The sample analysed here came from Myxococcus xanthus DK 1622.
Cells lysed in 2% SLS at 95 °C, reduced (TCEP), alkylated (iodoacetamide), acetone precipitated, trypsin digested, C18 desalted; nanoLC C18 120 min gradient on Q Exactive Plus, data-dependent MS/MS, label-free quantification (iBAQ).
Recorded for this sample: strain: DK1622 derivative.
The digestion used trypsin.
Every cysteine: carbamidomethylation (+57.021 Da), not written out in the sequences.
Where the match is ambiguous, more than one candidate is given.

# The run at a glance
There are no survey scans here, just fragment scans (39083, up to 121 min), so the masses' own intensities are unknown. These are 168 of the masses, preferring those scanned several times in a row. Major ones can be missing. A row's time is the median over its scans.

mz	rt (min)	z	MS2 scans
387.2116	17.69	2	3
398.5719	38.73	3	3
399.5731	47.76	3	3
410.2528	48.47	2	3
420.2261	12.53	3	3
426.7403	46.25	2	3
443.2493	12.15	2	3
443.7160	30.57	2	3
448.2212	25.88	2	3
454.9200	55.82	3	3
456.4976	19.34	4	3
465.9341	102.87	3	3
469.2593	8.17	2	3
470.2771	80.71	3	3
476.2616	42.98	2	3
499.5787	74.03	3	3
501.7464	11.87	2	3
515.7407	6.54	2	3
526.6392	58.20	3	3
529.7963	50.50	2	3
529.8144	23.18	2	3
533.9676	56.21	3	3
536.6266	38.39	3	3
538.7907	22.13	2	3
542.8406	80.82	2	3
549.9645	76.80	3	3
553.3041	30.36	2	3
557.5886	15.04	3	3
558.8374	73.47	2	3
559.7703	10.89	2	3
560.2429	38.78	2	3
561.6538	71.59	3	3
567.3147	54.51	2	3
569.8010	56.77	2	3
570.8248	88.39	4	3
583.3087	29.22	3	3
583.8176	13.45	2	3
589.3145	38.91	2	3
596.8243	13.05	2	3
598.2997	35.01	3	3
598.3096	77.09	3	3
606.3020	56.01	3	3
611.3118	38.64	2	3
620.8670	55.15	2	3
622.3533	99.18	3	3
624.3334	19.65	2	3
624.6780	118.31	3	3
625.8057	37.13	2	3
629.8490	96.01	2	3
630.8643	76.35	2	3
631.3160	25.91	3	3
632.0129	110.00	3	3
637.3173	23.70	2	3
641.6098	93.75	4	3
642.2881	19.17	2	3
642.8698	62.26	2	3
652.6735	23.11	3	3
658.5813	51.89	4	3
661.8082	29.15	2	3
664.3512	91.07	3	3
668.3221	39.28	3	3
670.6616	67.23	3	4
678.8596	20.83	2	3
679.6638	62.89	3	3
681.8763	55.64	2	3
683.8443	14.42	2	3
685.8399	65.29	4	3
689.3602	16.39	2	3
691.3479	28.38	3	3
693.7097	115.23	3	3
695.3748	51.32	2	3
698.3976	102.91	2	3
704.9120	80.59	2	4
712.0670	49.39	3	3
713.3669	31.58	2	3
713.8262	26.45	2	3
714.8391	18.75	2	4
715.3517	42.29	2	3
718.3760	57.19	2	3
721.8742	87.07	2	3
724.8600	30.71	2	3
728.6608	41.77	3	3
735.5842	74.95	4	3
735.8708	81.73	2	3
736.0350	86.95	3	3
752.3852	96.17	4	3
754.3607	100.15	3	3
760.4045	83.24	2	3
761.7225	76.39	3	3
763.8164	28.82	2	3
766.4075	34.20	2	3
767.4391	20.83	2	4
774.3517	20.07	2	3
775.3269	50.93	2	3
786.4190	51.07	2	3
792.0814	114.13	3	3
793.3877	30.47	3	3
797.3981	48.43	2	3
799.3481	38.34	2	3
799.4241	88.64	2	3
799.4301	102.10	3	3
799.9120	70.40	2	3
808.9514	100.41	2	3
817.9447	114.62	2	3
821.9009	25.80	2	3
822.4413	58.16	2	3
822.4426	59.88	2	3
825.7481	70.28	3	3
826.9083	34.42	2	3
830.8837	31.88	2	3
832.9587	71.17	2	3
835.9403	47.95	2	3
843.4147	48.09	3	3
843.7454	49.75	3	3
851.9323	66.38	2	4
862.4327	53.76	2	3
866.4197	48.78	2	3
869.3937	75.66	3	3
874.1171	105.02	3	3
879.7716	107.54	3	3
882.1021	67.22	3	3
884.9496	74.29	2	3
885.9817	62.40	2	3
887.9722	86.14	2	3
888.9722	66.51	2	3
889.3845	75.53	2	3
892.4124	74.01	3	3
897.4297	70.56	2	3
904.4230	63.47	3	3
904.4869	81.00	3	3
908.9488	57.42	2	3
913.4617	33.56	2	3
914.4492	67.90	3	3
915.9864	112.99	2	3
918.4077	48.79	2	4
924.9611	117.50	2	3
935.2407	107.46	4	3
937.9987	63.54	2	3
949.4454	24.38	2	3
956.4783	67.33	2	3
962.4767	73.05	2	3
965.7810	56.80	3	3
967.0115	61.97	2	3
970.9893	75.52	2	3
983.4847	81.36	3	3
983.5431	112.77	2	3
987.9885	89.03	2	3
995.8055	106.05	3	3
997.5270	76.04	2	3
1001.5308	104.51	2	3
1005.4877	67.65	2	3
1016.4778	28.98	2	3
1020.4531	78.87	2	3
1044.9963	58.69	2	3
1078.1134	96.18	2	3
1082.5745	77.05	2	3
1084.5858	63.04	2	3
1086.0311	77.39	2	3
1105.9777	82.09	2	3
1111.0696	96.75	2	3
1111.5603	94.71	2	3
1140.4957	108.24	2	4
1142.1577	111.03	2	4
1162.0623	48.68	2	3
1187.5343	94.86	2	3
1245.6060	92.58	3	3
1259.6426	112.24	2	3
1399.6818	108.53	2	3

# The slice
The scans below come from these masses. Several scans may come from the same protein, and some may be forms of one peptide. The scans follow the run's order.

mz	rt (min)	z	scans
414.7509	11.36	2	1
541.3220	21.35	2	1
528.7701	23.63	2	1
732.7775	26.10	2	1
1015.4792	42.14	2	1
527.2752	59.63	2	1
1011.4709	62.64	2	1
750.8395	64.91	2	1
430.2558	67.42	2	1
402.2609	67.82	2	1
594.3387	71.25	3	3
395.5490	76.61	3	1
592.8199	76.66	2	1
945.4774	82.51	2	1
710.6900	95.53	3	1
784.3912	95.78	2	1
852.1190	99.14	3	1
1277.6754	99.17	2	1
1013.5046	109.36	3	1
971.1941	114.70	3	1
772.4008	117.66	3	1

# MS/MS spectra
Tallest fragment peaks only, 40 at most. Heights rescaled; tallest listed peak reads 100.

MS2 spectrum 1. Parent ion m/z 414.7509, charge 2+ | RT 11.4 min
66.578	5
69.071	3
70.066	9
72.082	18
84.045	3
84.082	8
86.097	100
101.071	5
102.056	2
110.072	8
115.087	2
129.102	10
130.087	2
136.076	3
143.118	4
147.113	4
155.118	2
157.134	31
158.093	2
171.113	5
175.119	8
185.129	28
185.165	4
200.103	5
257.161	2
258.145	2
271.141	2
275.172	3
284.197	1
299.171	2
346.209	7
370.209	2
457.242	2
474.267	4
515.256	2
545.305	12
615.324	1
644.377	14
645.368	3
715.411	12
Plausible peptides:
1) IAVAQAQK [99%]
Peak identities:
147.113  y1
275.172  y2
346.209  y3
474.267  y4
545.305  y5
644.377  y6
715.411  y7
185.129  b2
284.197  b3
129.102  y1-H2O
130.087  y1-NH3
257.161  y2-H2O
258.145  y2-NH3
457.242  y4-NH3
157.134  a2
143.118  AV-CO internal
171.113  AV internal
200.103  AQ internal
271.141  AQA internal
299.171  VAQ internal
370.209  AVAQ internal
72.082  imm(V)
84.045  imm(Q-NH3)
84.082  imm(K-NH3)
86.097  imm(L/I)
101.071  imm(Q)

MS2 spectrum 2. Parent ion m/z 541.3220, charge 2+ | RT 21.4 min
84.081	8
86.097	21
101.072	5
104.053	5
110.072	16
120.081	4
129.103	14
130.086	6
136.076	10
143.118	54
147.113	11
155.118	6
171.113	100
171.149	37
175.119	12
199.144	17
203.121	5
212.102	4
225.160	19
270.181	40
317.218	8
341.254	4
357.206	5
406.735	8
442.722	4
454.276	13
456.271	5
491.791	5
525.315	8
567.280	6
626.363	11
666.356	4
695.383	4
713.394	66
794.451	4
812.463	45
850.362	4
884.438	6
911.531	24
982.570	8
Plausible peptides:
1) VAVVSTAHGLK [99%]
Peak identities:
147.113  y1
317.218  y3
454.276  y4
525.315  y5
626.363  y6
713.394  y7
812.463  y8
406.735  y8^2
911.531  y9
456.271  y9^2
982.570  y10
491.791  y10^2
171.113  b2
270.181  b3
129.103  y1-H2O
130.086  y1-NH3
695.383  y7-H2O
794.451  y8-H2O
143.118  a2
171.149  VV-CO internal
199.144  VV internal
84.081  imm(K-NH3)
86.097  imm(L/I)
110.072  imm(H)

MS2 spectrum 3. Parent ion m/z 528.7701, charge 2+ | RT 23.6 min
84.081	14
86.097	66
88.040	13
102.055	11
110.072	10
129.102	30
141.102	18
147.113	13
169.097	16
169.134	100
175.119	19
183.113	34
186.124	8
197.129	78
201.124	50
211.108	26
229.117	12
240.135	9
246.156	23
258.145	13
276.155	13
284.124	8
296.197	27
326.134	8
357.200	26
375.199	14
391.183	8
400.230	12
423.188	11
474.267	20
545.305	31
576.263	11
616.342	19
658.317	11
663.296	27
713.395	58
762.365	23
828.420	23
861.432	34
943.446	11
Plausible peptides:
1) EVDPAAVEAR [99%]
Peak identities:
175.119  y1
246.156  y2
375.199  y3
474.267  y4
545.305  y5
616.342  y6
713.395  y7
357.200  y7^2
828.420  y8
229.117  b2
211.108  b2-H2O
326.134  b3-H2O
423.188  b4-H2O
102.055  a1
201.124  a2
240.135  PAA internal
284.124  DPA internal
88.040  imm(D)

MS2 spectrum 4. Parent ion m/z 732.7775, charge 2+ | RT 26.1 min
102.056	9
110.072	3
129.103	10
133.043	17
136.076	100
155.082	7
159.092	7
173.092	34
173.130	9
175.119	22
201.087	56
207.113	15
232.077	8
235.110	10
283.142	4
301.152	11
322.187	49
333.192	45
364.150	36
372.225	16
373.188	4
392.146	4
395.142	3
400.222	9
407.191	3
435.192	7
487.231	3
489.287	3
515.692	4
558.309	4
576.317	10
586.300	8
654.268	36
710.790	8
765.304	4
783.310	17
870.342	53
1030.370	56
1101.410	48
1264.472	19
Plausible peptides:
1) AEYACSEGCDFR [99%]
Peak identities:
175.119  y1
322.187  y2
654.268  y5
783.310  y6
870.342  y7
1030.370  y8
515.692  y8^2
1101.410  y9
1264.472  y10
201.087  b2
364.150  b3
435.192  b4
765.304  y6-H2O
173.092  a2
407.191  a4
207.113  YA-CO internal
232.077  AC internal
235.110  YA internal
102.056  imm(E)
133.043  imm(C(cam))
136.076  imm(Y)

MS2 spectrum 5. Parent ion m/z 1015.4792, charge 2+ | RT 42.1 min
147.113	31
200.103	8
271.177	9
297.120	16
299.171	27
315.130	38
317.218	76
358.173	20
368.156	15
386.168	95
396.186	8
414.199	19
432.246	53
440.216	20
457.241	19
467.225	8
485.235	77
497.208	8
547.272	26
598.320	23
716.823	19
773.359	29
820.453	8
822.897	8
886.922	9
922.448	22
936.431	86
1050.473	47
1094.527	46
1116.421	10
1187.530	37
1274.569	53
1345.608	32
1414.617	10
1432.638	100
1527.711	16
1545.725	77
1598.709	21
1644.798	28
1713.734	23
Plausible peptides:
1) ADAGAVISASHNPYEDN[+0.9840]GIK [99%]
Peak identities:
147.113  y1
317.218  y3
432.246  y4
547.272  y5
936.431  y8
1050.473  y9
1187.530  y10
1274.569  y11
1345.608  y12
1432.638  y13
716.823  y13^2
1545.725  y14
773.359  y14^2
1644.798  y15
822.897  y15^2
886.922  y17^2
922.448  y18^2
315.130  b4
386.168  b5
485.235  b6
598.320  b7
1094.527  b12
1598.709  b16
1713.734  b17
1414.617  y13-H2O
1527.711  y14-H2O
297.120  b4-H2O
368.156  b5-H2O
467.225  b6-H2O
358.173  a5
457.241  a6
200.103  AGA internal
299.171  AGAV internal

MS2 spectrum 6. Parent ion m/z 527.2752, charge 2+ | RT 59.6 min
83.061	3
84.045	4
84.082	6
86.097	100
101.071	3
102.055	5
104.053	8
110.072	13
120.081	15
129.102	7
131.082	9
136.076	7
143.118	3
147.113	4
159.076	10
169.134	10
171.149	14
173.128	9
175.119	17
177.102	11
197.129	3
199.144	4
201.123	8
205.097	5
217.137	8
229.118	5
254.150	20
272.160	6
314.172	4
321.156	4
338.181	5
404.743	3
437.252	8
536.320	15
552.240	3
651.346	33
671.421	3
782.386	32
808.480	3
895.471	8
Plausible peptides:
1) ASLMDVVYR [99%]
Peak identities:
175.119  y1
338.181  y2
437.252  y3
536.320  y4
651.346  y5
782.386  y6
895.471  y7
159.076  b2
272.160  b3
321.156  y2-NH3
254.150  b3-H2O
131.082  a2
171.149  VV-CO internal
173.128  SL-CO internal
199.144  VV internal
201.123  SL internal
314.172  DVV internal
86.097  imm(L/I)
104.053  imm(M)
136.076  imm(Y)

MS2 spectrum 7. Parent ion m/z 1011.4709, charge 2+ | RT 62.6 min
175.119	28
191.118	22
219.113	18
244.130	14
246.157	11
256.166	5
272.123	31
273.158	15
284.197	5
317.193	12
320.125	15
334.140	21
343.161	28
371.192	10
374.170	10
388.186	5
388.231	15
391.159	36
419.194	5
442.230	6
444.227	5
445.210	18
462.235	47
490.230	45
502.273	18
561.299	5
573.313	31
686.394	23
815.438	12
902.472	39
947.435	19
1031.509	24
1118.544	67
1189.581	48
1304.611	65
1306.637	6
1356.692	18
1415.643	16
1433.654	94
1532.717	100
Plausible peptides:
1) AFDGVVEDASESELANAAAR [99%]
Peak identities:
175.119  y1
246.157  y2
317.193  y3
388.231  y4
502.273  y5
573.313  y6
686.394  y7
815.438  y8
902.472  y9
1031.509  y10
1118.544  y11
1189.581  y12
1304.611  y13
1433.654  y14
1532.717  y15
219.113  b2
334.140  b3
391.159  b4
490.230  b5
1415.643  y14-H2O
191.118  a2
462.235  a5
256.166  GVV internal
272.123  DGV internal
320.125  FDG internal
371.192  DGVV internal
419.194  FDGV internal

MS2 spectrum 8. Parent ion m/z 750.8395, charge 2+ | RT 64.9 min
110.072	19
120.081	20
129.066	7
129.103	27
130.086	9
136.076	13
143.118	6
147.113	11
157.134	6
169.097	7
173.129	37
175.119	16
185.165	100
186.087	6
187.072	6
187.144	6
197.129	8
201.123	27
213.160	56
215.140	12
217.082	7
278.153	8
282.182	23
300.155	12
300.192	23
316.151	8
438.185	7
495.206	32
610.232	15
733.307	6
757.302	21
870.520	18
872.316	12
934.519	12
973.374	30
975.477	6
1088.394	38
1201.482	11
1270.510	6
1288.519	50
Plausible peptides:
1) VLSLDTDFDGCMK [99%]
Peak identities:
147.113  y1
278.153  y2
438.185  y3
495.206  y4
610.232  y5
757.302  y6
973.374  y8
1088.394  y9
1201.482  y10
1288.519  y11
213.160  b2
300.192  b3
129.103  y1-H2O
130.086  y1-NH3
1270.510  y11-H2O
282.182  b3-H2O
185.165  a2
173.129  LS-CO internal
201.123  LS internal
217.082  DT internal
316.151  SLD internal
120.081  imm(F)

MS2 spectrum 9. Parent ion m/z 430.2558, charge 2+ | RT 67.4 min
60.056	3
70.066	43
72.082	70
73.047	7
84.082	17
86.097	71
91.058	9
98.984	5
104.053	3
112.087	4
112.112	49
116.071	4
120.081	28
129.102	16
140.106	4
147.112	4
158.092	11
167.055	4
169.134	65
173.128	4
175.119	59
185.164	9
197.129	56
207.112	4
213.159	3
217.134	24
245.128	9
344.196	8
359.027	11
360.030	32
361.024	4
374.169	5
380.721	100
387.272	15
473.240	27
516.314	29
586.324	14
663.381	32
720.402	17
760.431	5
Plausible peptides:
1) VPFELVR [65%]
2) VFPELVR [10%]
The peaks leave doubt about the order of one residue pair.
Peak identities for the leading candidate:
175.119  y1
387.272  y3
516.314  y4
663.381  y5
760.431  y6
380.721  y6^2
197.129  b2
344.196  b3
473.240  b4
586.324  b5
158.092  y1-NH3
169.134  a2
185.164  LV-CO internal
213.159  LV internal
217.134  PF-CO internal
245.128  PF internal
374.169  PFE internal
70.066  imm(P)
72.082  imm(V)
86.097  imm(L/I)
112.087  imm(R-NH3)
120.081  imm(F)

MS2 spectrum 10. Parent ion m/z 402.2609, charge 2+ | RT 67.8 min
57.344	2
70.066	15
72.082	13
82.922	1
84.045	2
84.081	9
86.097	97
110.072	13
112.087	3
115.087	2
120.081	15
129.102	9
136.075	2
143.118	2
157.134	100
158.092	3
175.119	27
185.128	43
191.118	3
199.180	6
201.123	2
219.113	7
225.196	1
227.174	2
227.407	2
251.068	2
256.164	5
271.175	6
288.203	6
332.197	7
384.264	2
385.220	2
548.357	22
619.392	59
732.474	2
Plausible peptides:
1) ALAFLIR [99%]
Peak identities:
175.119  y1
288.203  y2
548.357  y4
619.392  y5
732.474  y6
185.128  b2
256.164  b3
158.092  y1-NH3
271.175  y2-NH3
384.264  y3-NH3
385.220  b4-H2O
157.134  a2
191.118  AF-CO internal
199.180  LI-CO internal
219.113  AF internal
227.174  LI internal
332.197  LAF internal
86.097  imm(L/I)
112.087  imm(R-NH3)
120.081  imm(F)

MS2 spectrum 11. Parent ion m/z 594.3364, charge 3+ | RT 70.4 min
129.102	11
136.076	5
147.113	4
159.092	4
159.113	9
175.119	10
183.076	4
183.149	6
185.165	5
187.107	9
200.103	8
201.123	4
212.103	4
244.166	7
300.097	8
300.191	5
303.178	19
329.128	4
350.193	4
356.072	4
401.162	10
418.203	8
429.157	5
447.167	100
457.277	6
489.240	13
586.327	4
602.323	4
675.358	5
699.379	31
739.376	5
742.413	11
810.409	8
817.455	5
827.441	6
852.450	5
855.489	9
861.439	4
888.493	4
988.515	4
Plausible peptides:
1) DKVSLAQLVQPIAN[+0.9840]GAR [99%]
Peak identities:
175.119  y1
303.178  y3
418.203  y4
489.240  y5
602.323  y6
699.379  y7
350.193  y7^2
827.441  y8
742.413  b7
855.489  b8
810.409  y8-NH3
300.191  VSL internal

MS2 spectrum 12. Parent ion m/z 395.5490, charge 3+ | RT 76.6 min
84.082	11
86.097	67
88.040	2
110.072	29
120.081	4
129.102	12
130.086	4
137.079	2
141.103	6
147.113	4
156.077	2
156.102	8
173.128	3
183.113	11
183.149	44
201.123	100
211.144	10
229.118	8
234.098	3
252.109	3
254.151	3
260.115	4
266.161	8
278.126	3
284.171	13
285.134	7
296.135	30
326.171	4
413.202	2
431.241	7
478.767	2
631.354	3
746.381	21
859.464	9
Plausible peptides:
1) DLPIDSLFHK [99%]
Peak identities:
147.113  y1
284.171  y2
431.241  y3
631.354  y5
746.381  y6
859.464  y7
478.767  y8^2
229.118  b2
326.171  b3
129.102  y1-H2O
130.086  y1-NH3
266.161  y2-H2O
88.040  a1
201.123  a2
183.149  LP-CO internal
211.144  LP internal
285.134  FH internal
413.202  PIDS internal
84.082  imm(K-NH3)
86.097  imm(L/I)
110.072  imm(H)
120.081  imm(F)

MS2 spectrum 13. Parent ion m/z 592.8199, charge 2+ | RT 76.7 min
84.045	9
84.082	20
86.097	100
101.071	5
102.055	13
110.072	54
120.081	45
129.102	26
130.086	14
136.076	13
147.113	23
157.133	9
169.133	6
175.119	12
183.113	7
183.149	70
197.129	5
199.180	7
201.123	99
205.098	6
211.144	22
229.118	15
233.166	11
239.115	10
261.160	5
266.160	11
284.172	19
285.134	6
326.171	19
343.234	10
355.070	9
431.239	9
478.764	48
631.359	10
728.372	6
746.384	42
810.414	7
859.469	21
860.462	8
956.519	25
The same neutral mass as scan 12, in a different charge state and at about the same time. Shared peaks include scan 12's b3, y1, y2, y3, y5, y6, y7 and y8^2.
Plausible peptides:
1) DLPIDSLFHK [99%]
Peak identities:
147.113  y1
284.172  y2
431.239  y3
631.359  y5
746.384  y6
859.469  y7
956.519  y8
478.764  y8^2
229.118  b2
326.171  b3
129.102  y1-H2O
130.086  y1-NH3
266.160  y2-H2O
728.372  y6-H2O
201.123  a2
183.149  LP-CO internal
211.144  LP internal
233.166  LF-CO internal
261.160  LF internal
285.134  FH internal
84.082  imm(K-NH3)
86.097  imm(L/I)
110.072  imm(H)
120.081  imm(F)

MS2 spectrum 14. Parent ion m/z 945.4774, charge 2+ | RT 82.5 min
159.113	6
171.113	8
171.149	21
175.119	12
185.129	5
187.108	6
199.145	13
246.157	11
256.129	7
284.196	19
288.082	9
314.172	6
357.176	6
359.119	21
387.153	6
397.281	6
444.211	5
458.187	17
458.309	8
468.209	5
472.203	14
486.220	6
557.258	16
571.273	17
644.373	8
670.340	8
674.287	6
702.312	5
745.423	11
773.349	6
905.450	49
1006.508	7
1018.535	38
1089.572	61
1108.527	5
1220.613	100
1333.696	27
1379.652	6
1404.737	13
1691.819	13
Plausible peptides:
1) VVDGDAIMAICTGELVAR [99%]
Peak identities:
175.119  y1
246.157  y2
458.309  y4
644.373  y6
745.423  y7
905.450  y8
1018.535  y9
1089.572  y10
1220.613  y11
1333.696  y12
1404.737  y13
1691.819  y16
199.145  b2
314.172  b3
486.220  b5
557.258  b6
670.340  b7
468.209  b5-H2O
171.149  a2
171.113  VA internal
185.129  AI internal
284.196  LVA internal
288.082  DGD internal
357.176  GDAI internal
359.119  DGDA internal
387.153  VDGD internal

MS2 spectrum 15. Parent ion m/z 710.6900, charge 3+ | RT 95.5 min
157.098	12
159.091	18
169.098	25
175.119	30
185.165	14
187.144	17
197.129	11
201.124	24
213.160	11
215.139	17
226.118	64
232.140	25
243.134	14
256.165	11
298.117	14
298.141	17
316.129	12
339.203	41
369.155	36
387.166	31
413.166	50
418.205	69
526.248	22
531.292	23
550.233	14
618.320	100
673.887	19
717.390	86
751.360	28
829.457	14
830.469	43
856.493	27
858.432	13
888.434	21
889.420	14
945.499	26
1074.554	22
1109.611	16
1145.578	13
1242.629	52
Plausible peptides:
1) EWAYPQLPAEDIVSLGEGR [99%]
Peak identities:
175.119  y1
232.140  y2
418.205  y4
531.292  y5
618.320  y6
717.390  y7
830.469  y8
945.499  y9
1074.554  y10
1145.578  y11
1242.629  y12
316.129  b2
387.166  b3
550.233  b4
888.434  b7
298.117  b2-H2O
369.155  b3-H2O
169.098  PA internal
185.165  IV-CO internal
201.124  SL internal
213.160  IV internal
226.118  PQ internal
298.141  PAE internal
339.203  PQL internal
413.166  PAED internal
526.248  PAEDI internal
159.091  imm(W)

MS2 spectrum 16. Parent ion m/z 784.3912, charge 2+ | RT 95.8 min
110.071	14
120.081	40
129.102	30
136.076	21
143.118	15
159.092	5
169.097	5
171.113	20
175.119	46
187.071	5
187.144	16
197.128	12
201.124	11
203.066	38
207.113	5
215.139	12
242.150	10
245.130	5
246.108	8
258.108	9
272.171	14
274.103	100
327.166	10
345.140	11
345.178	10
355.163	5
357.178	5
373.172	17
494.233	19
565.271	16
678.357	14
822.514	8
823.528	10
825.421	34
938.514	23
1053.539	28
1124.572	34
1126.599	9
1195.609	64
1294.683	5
Plausible peptides:
1) SDAVAADIFLAGFDR [99%]
Peak identities:
175.119  y1
494.233  y4
565.271  y5
678.357  y6
825.421  y7
938.514  y8
1053.539  y9
1124.572  y10
1195.609  y11
1294.683  y12
203.066  b2
274.103  b3
373.172  b4
355.163  b4-H2O
246.108  a3
345.178  a4
143.118  AV-CO internal
171.113  AV internal
187.071  DA internal
242.150  AVA internal
258.108  AAD internal
357.178  DAVA internal
120.081  imm(F)

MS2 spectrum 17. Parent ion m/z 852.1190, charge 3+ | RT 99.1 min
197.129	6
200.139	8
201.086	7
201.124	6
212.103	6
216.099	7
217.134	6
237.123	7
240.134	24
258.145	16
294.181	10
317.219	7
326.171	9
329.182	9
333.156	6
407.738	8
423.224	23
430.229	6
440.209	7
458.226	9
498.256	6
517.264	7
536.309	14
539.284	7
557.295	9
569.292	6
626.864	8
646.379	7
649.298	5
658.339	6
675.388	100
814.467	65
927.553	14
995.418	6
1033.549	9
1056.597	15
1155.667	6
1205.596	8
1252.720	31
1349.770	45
Plausible peptides:
1) GSLAEVTSQFANPPVELPATLDAVK [99%]
Peak identities:
317.219  y3
646.379  y6
814.467  y8
407.738  y8^2
927.553  y9
1056.597  y10
1155.667  y11
1252.720  y12
626.864  y12^2
1349.770  y13
675.388  y13^2
258.145  b3
329.182  b4
458.226  b5
557.295  b6
658.339  b7
240.134  b3-H2O
539.284  b6-H2O
430.229  a5
197.129  PV internal
201.086  AE internal
201.124  SL internal
212.103  NP internal
216.099  SQ internal
294.181  PPV internal
326.171  PVE internal
333.156  FAN internal
423.224  PPVE internal
498.256  PATLD internal
536.309  PPVEL internal
569.292  PATLDA internal

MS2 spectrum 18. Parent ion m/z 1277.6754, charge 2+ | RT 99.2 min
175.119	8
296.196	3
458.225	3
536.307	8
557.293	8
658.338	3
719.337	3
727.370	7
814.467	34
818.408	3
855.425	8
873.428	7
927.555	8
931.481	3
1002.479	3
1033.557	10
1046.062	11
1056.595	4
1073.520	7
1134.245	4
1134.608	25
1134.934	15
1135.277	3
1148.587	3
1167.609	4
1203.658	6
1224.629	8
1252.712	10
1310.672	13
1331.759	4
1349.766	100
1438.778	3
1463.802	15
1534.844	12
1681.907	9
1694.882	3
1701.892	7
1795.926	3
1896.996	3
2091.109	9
Same neutral mass as scan 17, in a different charge state and at about the same time. The peaks in common include scan 17's b5, b6, b7, y8, y9, y10, y12 and y13.
Plausible peptides:
1) GSLAEVTSQFANPPVELPATLDAVK [90%]
Peak identities:
814.467  y8
927.555  y9
1056.595  y10
1252.712  y12
1349.766  y13
1463.802  y14
1534.844  y15
1681.907  y16
1896.996  y18
458.225  b5
557.293  b6
658.338  b7
873.428  b9
1331.759  y13-H2O
727.370  b8-H2O
855.425  b9-H2O
1002.479  b10-H2O
1073.520  b11-H2O
536.307  PPVEL internal

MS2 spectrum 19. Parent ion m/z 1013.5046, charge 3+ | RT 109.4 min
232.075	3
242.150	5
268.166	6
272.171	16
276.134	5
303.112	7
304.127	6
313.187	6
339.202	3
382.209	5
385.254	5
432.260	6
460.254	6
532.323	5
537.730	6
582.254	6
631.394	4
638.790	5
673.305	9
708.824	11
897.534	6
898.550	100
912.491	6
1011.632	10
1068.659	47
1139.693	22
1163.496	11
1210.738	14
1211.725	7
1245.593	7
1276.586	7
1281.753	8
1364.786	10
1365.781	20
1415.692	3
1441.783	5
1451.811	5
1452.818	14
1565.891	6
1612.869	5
Plausible peptides:
1) AVACASTGDTSAALSAYCAAAGIPAVVFLPR [90%]
Peak identities:
272.171  y2
385.254  y3
532.323  y4
631.394  y5
898.550  y8
1011.632  y9
1068.659  y10
1139.693  y11
1210.738  y12
1281.753  y13
1441.783  y14
242.150  b3
1163.496  b13
1276.586  b14
232.075  AC internal
268.166  GIP internal
303.112  ACA internal
313.187  AAGI internal
339.202  AGIP internal

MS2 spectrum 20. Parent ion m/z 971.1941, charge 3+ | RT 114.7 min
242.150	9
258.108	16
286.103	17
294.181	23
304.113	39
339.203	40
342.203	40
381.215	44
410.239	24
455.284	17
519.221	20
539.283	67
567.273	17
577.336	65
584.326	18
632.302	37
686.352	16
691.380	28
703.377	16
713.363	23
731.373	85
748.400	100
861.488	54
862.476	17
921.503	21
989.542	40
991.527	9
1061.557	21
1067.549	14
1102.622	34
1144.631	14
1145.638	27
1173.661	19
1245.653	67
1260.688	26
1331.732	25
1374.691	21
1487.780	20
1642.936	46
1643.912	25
Plausible peptides:
1) GGFQELVPLQAEPTLASAIQIGNPVSFK [99%]
Peak identities:
294.181  y2
381.215  y3
577.336  y5
691.380  y6
748.400  y7
861.488  y8
989.542  y9
1102.622  y10
1173.661  y11
1260.688  y12
1331.732  y13
1642.936  y16
519.221  b5
632.302  b6
731.373  b7
713.363  b7-H2O
703.377  a7
242.150  LQ internal
258.108  QE internal
339.203  PLQ internal
342.203  ELV internal
410.239  PLQA internal
539.283  PLQAE internal

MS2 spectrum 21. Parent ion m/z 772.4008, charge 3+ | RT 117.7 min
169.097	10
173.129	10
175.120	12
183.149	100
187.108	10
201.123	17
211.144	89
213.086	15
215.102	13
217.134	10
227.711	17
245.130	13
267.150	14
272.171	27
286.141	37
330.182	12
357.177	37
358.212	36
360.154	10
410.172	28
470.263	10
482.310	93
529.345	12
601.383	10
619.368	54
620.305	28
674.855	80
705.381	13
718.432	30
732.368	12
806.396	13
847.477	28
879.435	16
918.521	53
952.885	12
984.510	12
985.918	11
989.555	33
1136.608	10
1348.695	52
Plausible peptides:
1) LSFPLFFDPDFAAEVHPLPR [99%]
Peak identities:
175.120  y1
272.171  y2
482.310  y4
619.368  y5
718.432  y6
847.477  y7
918.521  y8
989.555  y9
1136.608  y10
1348.695  y12
674.855  y12^2
732.368  y13^2
879.435  y15^2
984.510  y17^2
201.123  b2
330.182  b3-H2O
173.129  a2
183.149  PL-CO internal
211.144  PL internal
213.086  DP internal
217.134  FP-CO internal
245.130  FP internal
358.212  FPL internal
360.154  FDP internal
410.172  FFD internal
620.305  PLFFD internal

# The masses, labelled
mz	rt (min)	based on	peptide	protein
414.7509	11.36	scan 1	IAVAQAQK	thrC
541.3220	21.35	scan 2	VAVVSTAHGLK	thrC
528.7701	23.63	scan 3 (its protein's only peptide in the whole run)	EVDPAAVEAR	PD-(D/E)XK endonuclease-like domain-containing protein (Q1DAW0) (rests on one peptide)
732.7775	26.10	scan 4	AEYACSEGCDFR	thrC
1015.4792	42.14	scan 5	ADAGAVISASHNPYEDN[+0.9840]GIK	glmM
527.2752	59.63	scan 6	ASLMDVVYR	thrC
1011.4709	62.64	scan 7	AFDGVVEDASESELANAAAR	thrC
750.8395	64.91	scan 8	VLSLDTDFDGCMK	thrC
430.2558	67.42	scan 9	VPFELVR (uncertain)	-
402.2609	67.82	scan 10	ALAFLIR	glmM
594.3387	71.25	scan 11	DKVSLAQLVQPIAN[+0.9840]GAR	thrC
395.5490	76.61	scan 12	DLPIDSLFHK	Uncharacterized protein (Q1D9F5)
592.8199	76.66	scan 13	DLPIDSLFHK	Uncharacterized protein (Q1D9F5)
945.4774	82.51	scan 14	VVDGDAIMAICTGELVAR	glmM
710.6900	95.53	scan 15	EWAYPQLPAEDIVSLGEGR	thrC
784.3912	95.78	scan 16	SDAVAADIFLAGFDR	MotA/TolQ/ExbB proton channel family protein (Q1D3D8)
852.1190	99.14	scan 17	GSLAEVTSQFANPPVELPATLDAVK	thrC
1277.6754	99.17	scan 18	GSLAEVTSQFANPPVELPATLDAVK	thrC
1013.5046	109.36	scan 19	AVACASTGDTSAALSAYCAAAGIPAVVFLPR	thrC
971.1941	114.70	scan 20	GGFQELVPLQAEPTLASAIQIGNPVSFK	thrC
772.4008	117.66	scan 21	LSFPLFFDPDFAAEVHPLPR	2-oxoglutarate-dependent ethylene/succinate-forming enzyme (Q1DG52)

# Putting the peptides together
- Scans 1, 2, 4, 6, 7, 8, 11, 15, 17, 18, 19 and 20: 11 peptides of Threonine synthase (thrC, Q1D6W7). These scans cover residues 11-31, 80-98, 153-213, 289-296, 306-333, 341-360, 394-404 and 415-439 of its 446 residues.
- Scans 5, 10 and 14: 3 peptides of Phosphoglucosamine mutase (glmM, Q1D498). These scans cover residues 38-44, 100-119 and 266-283 of its 458 residues.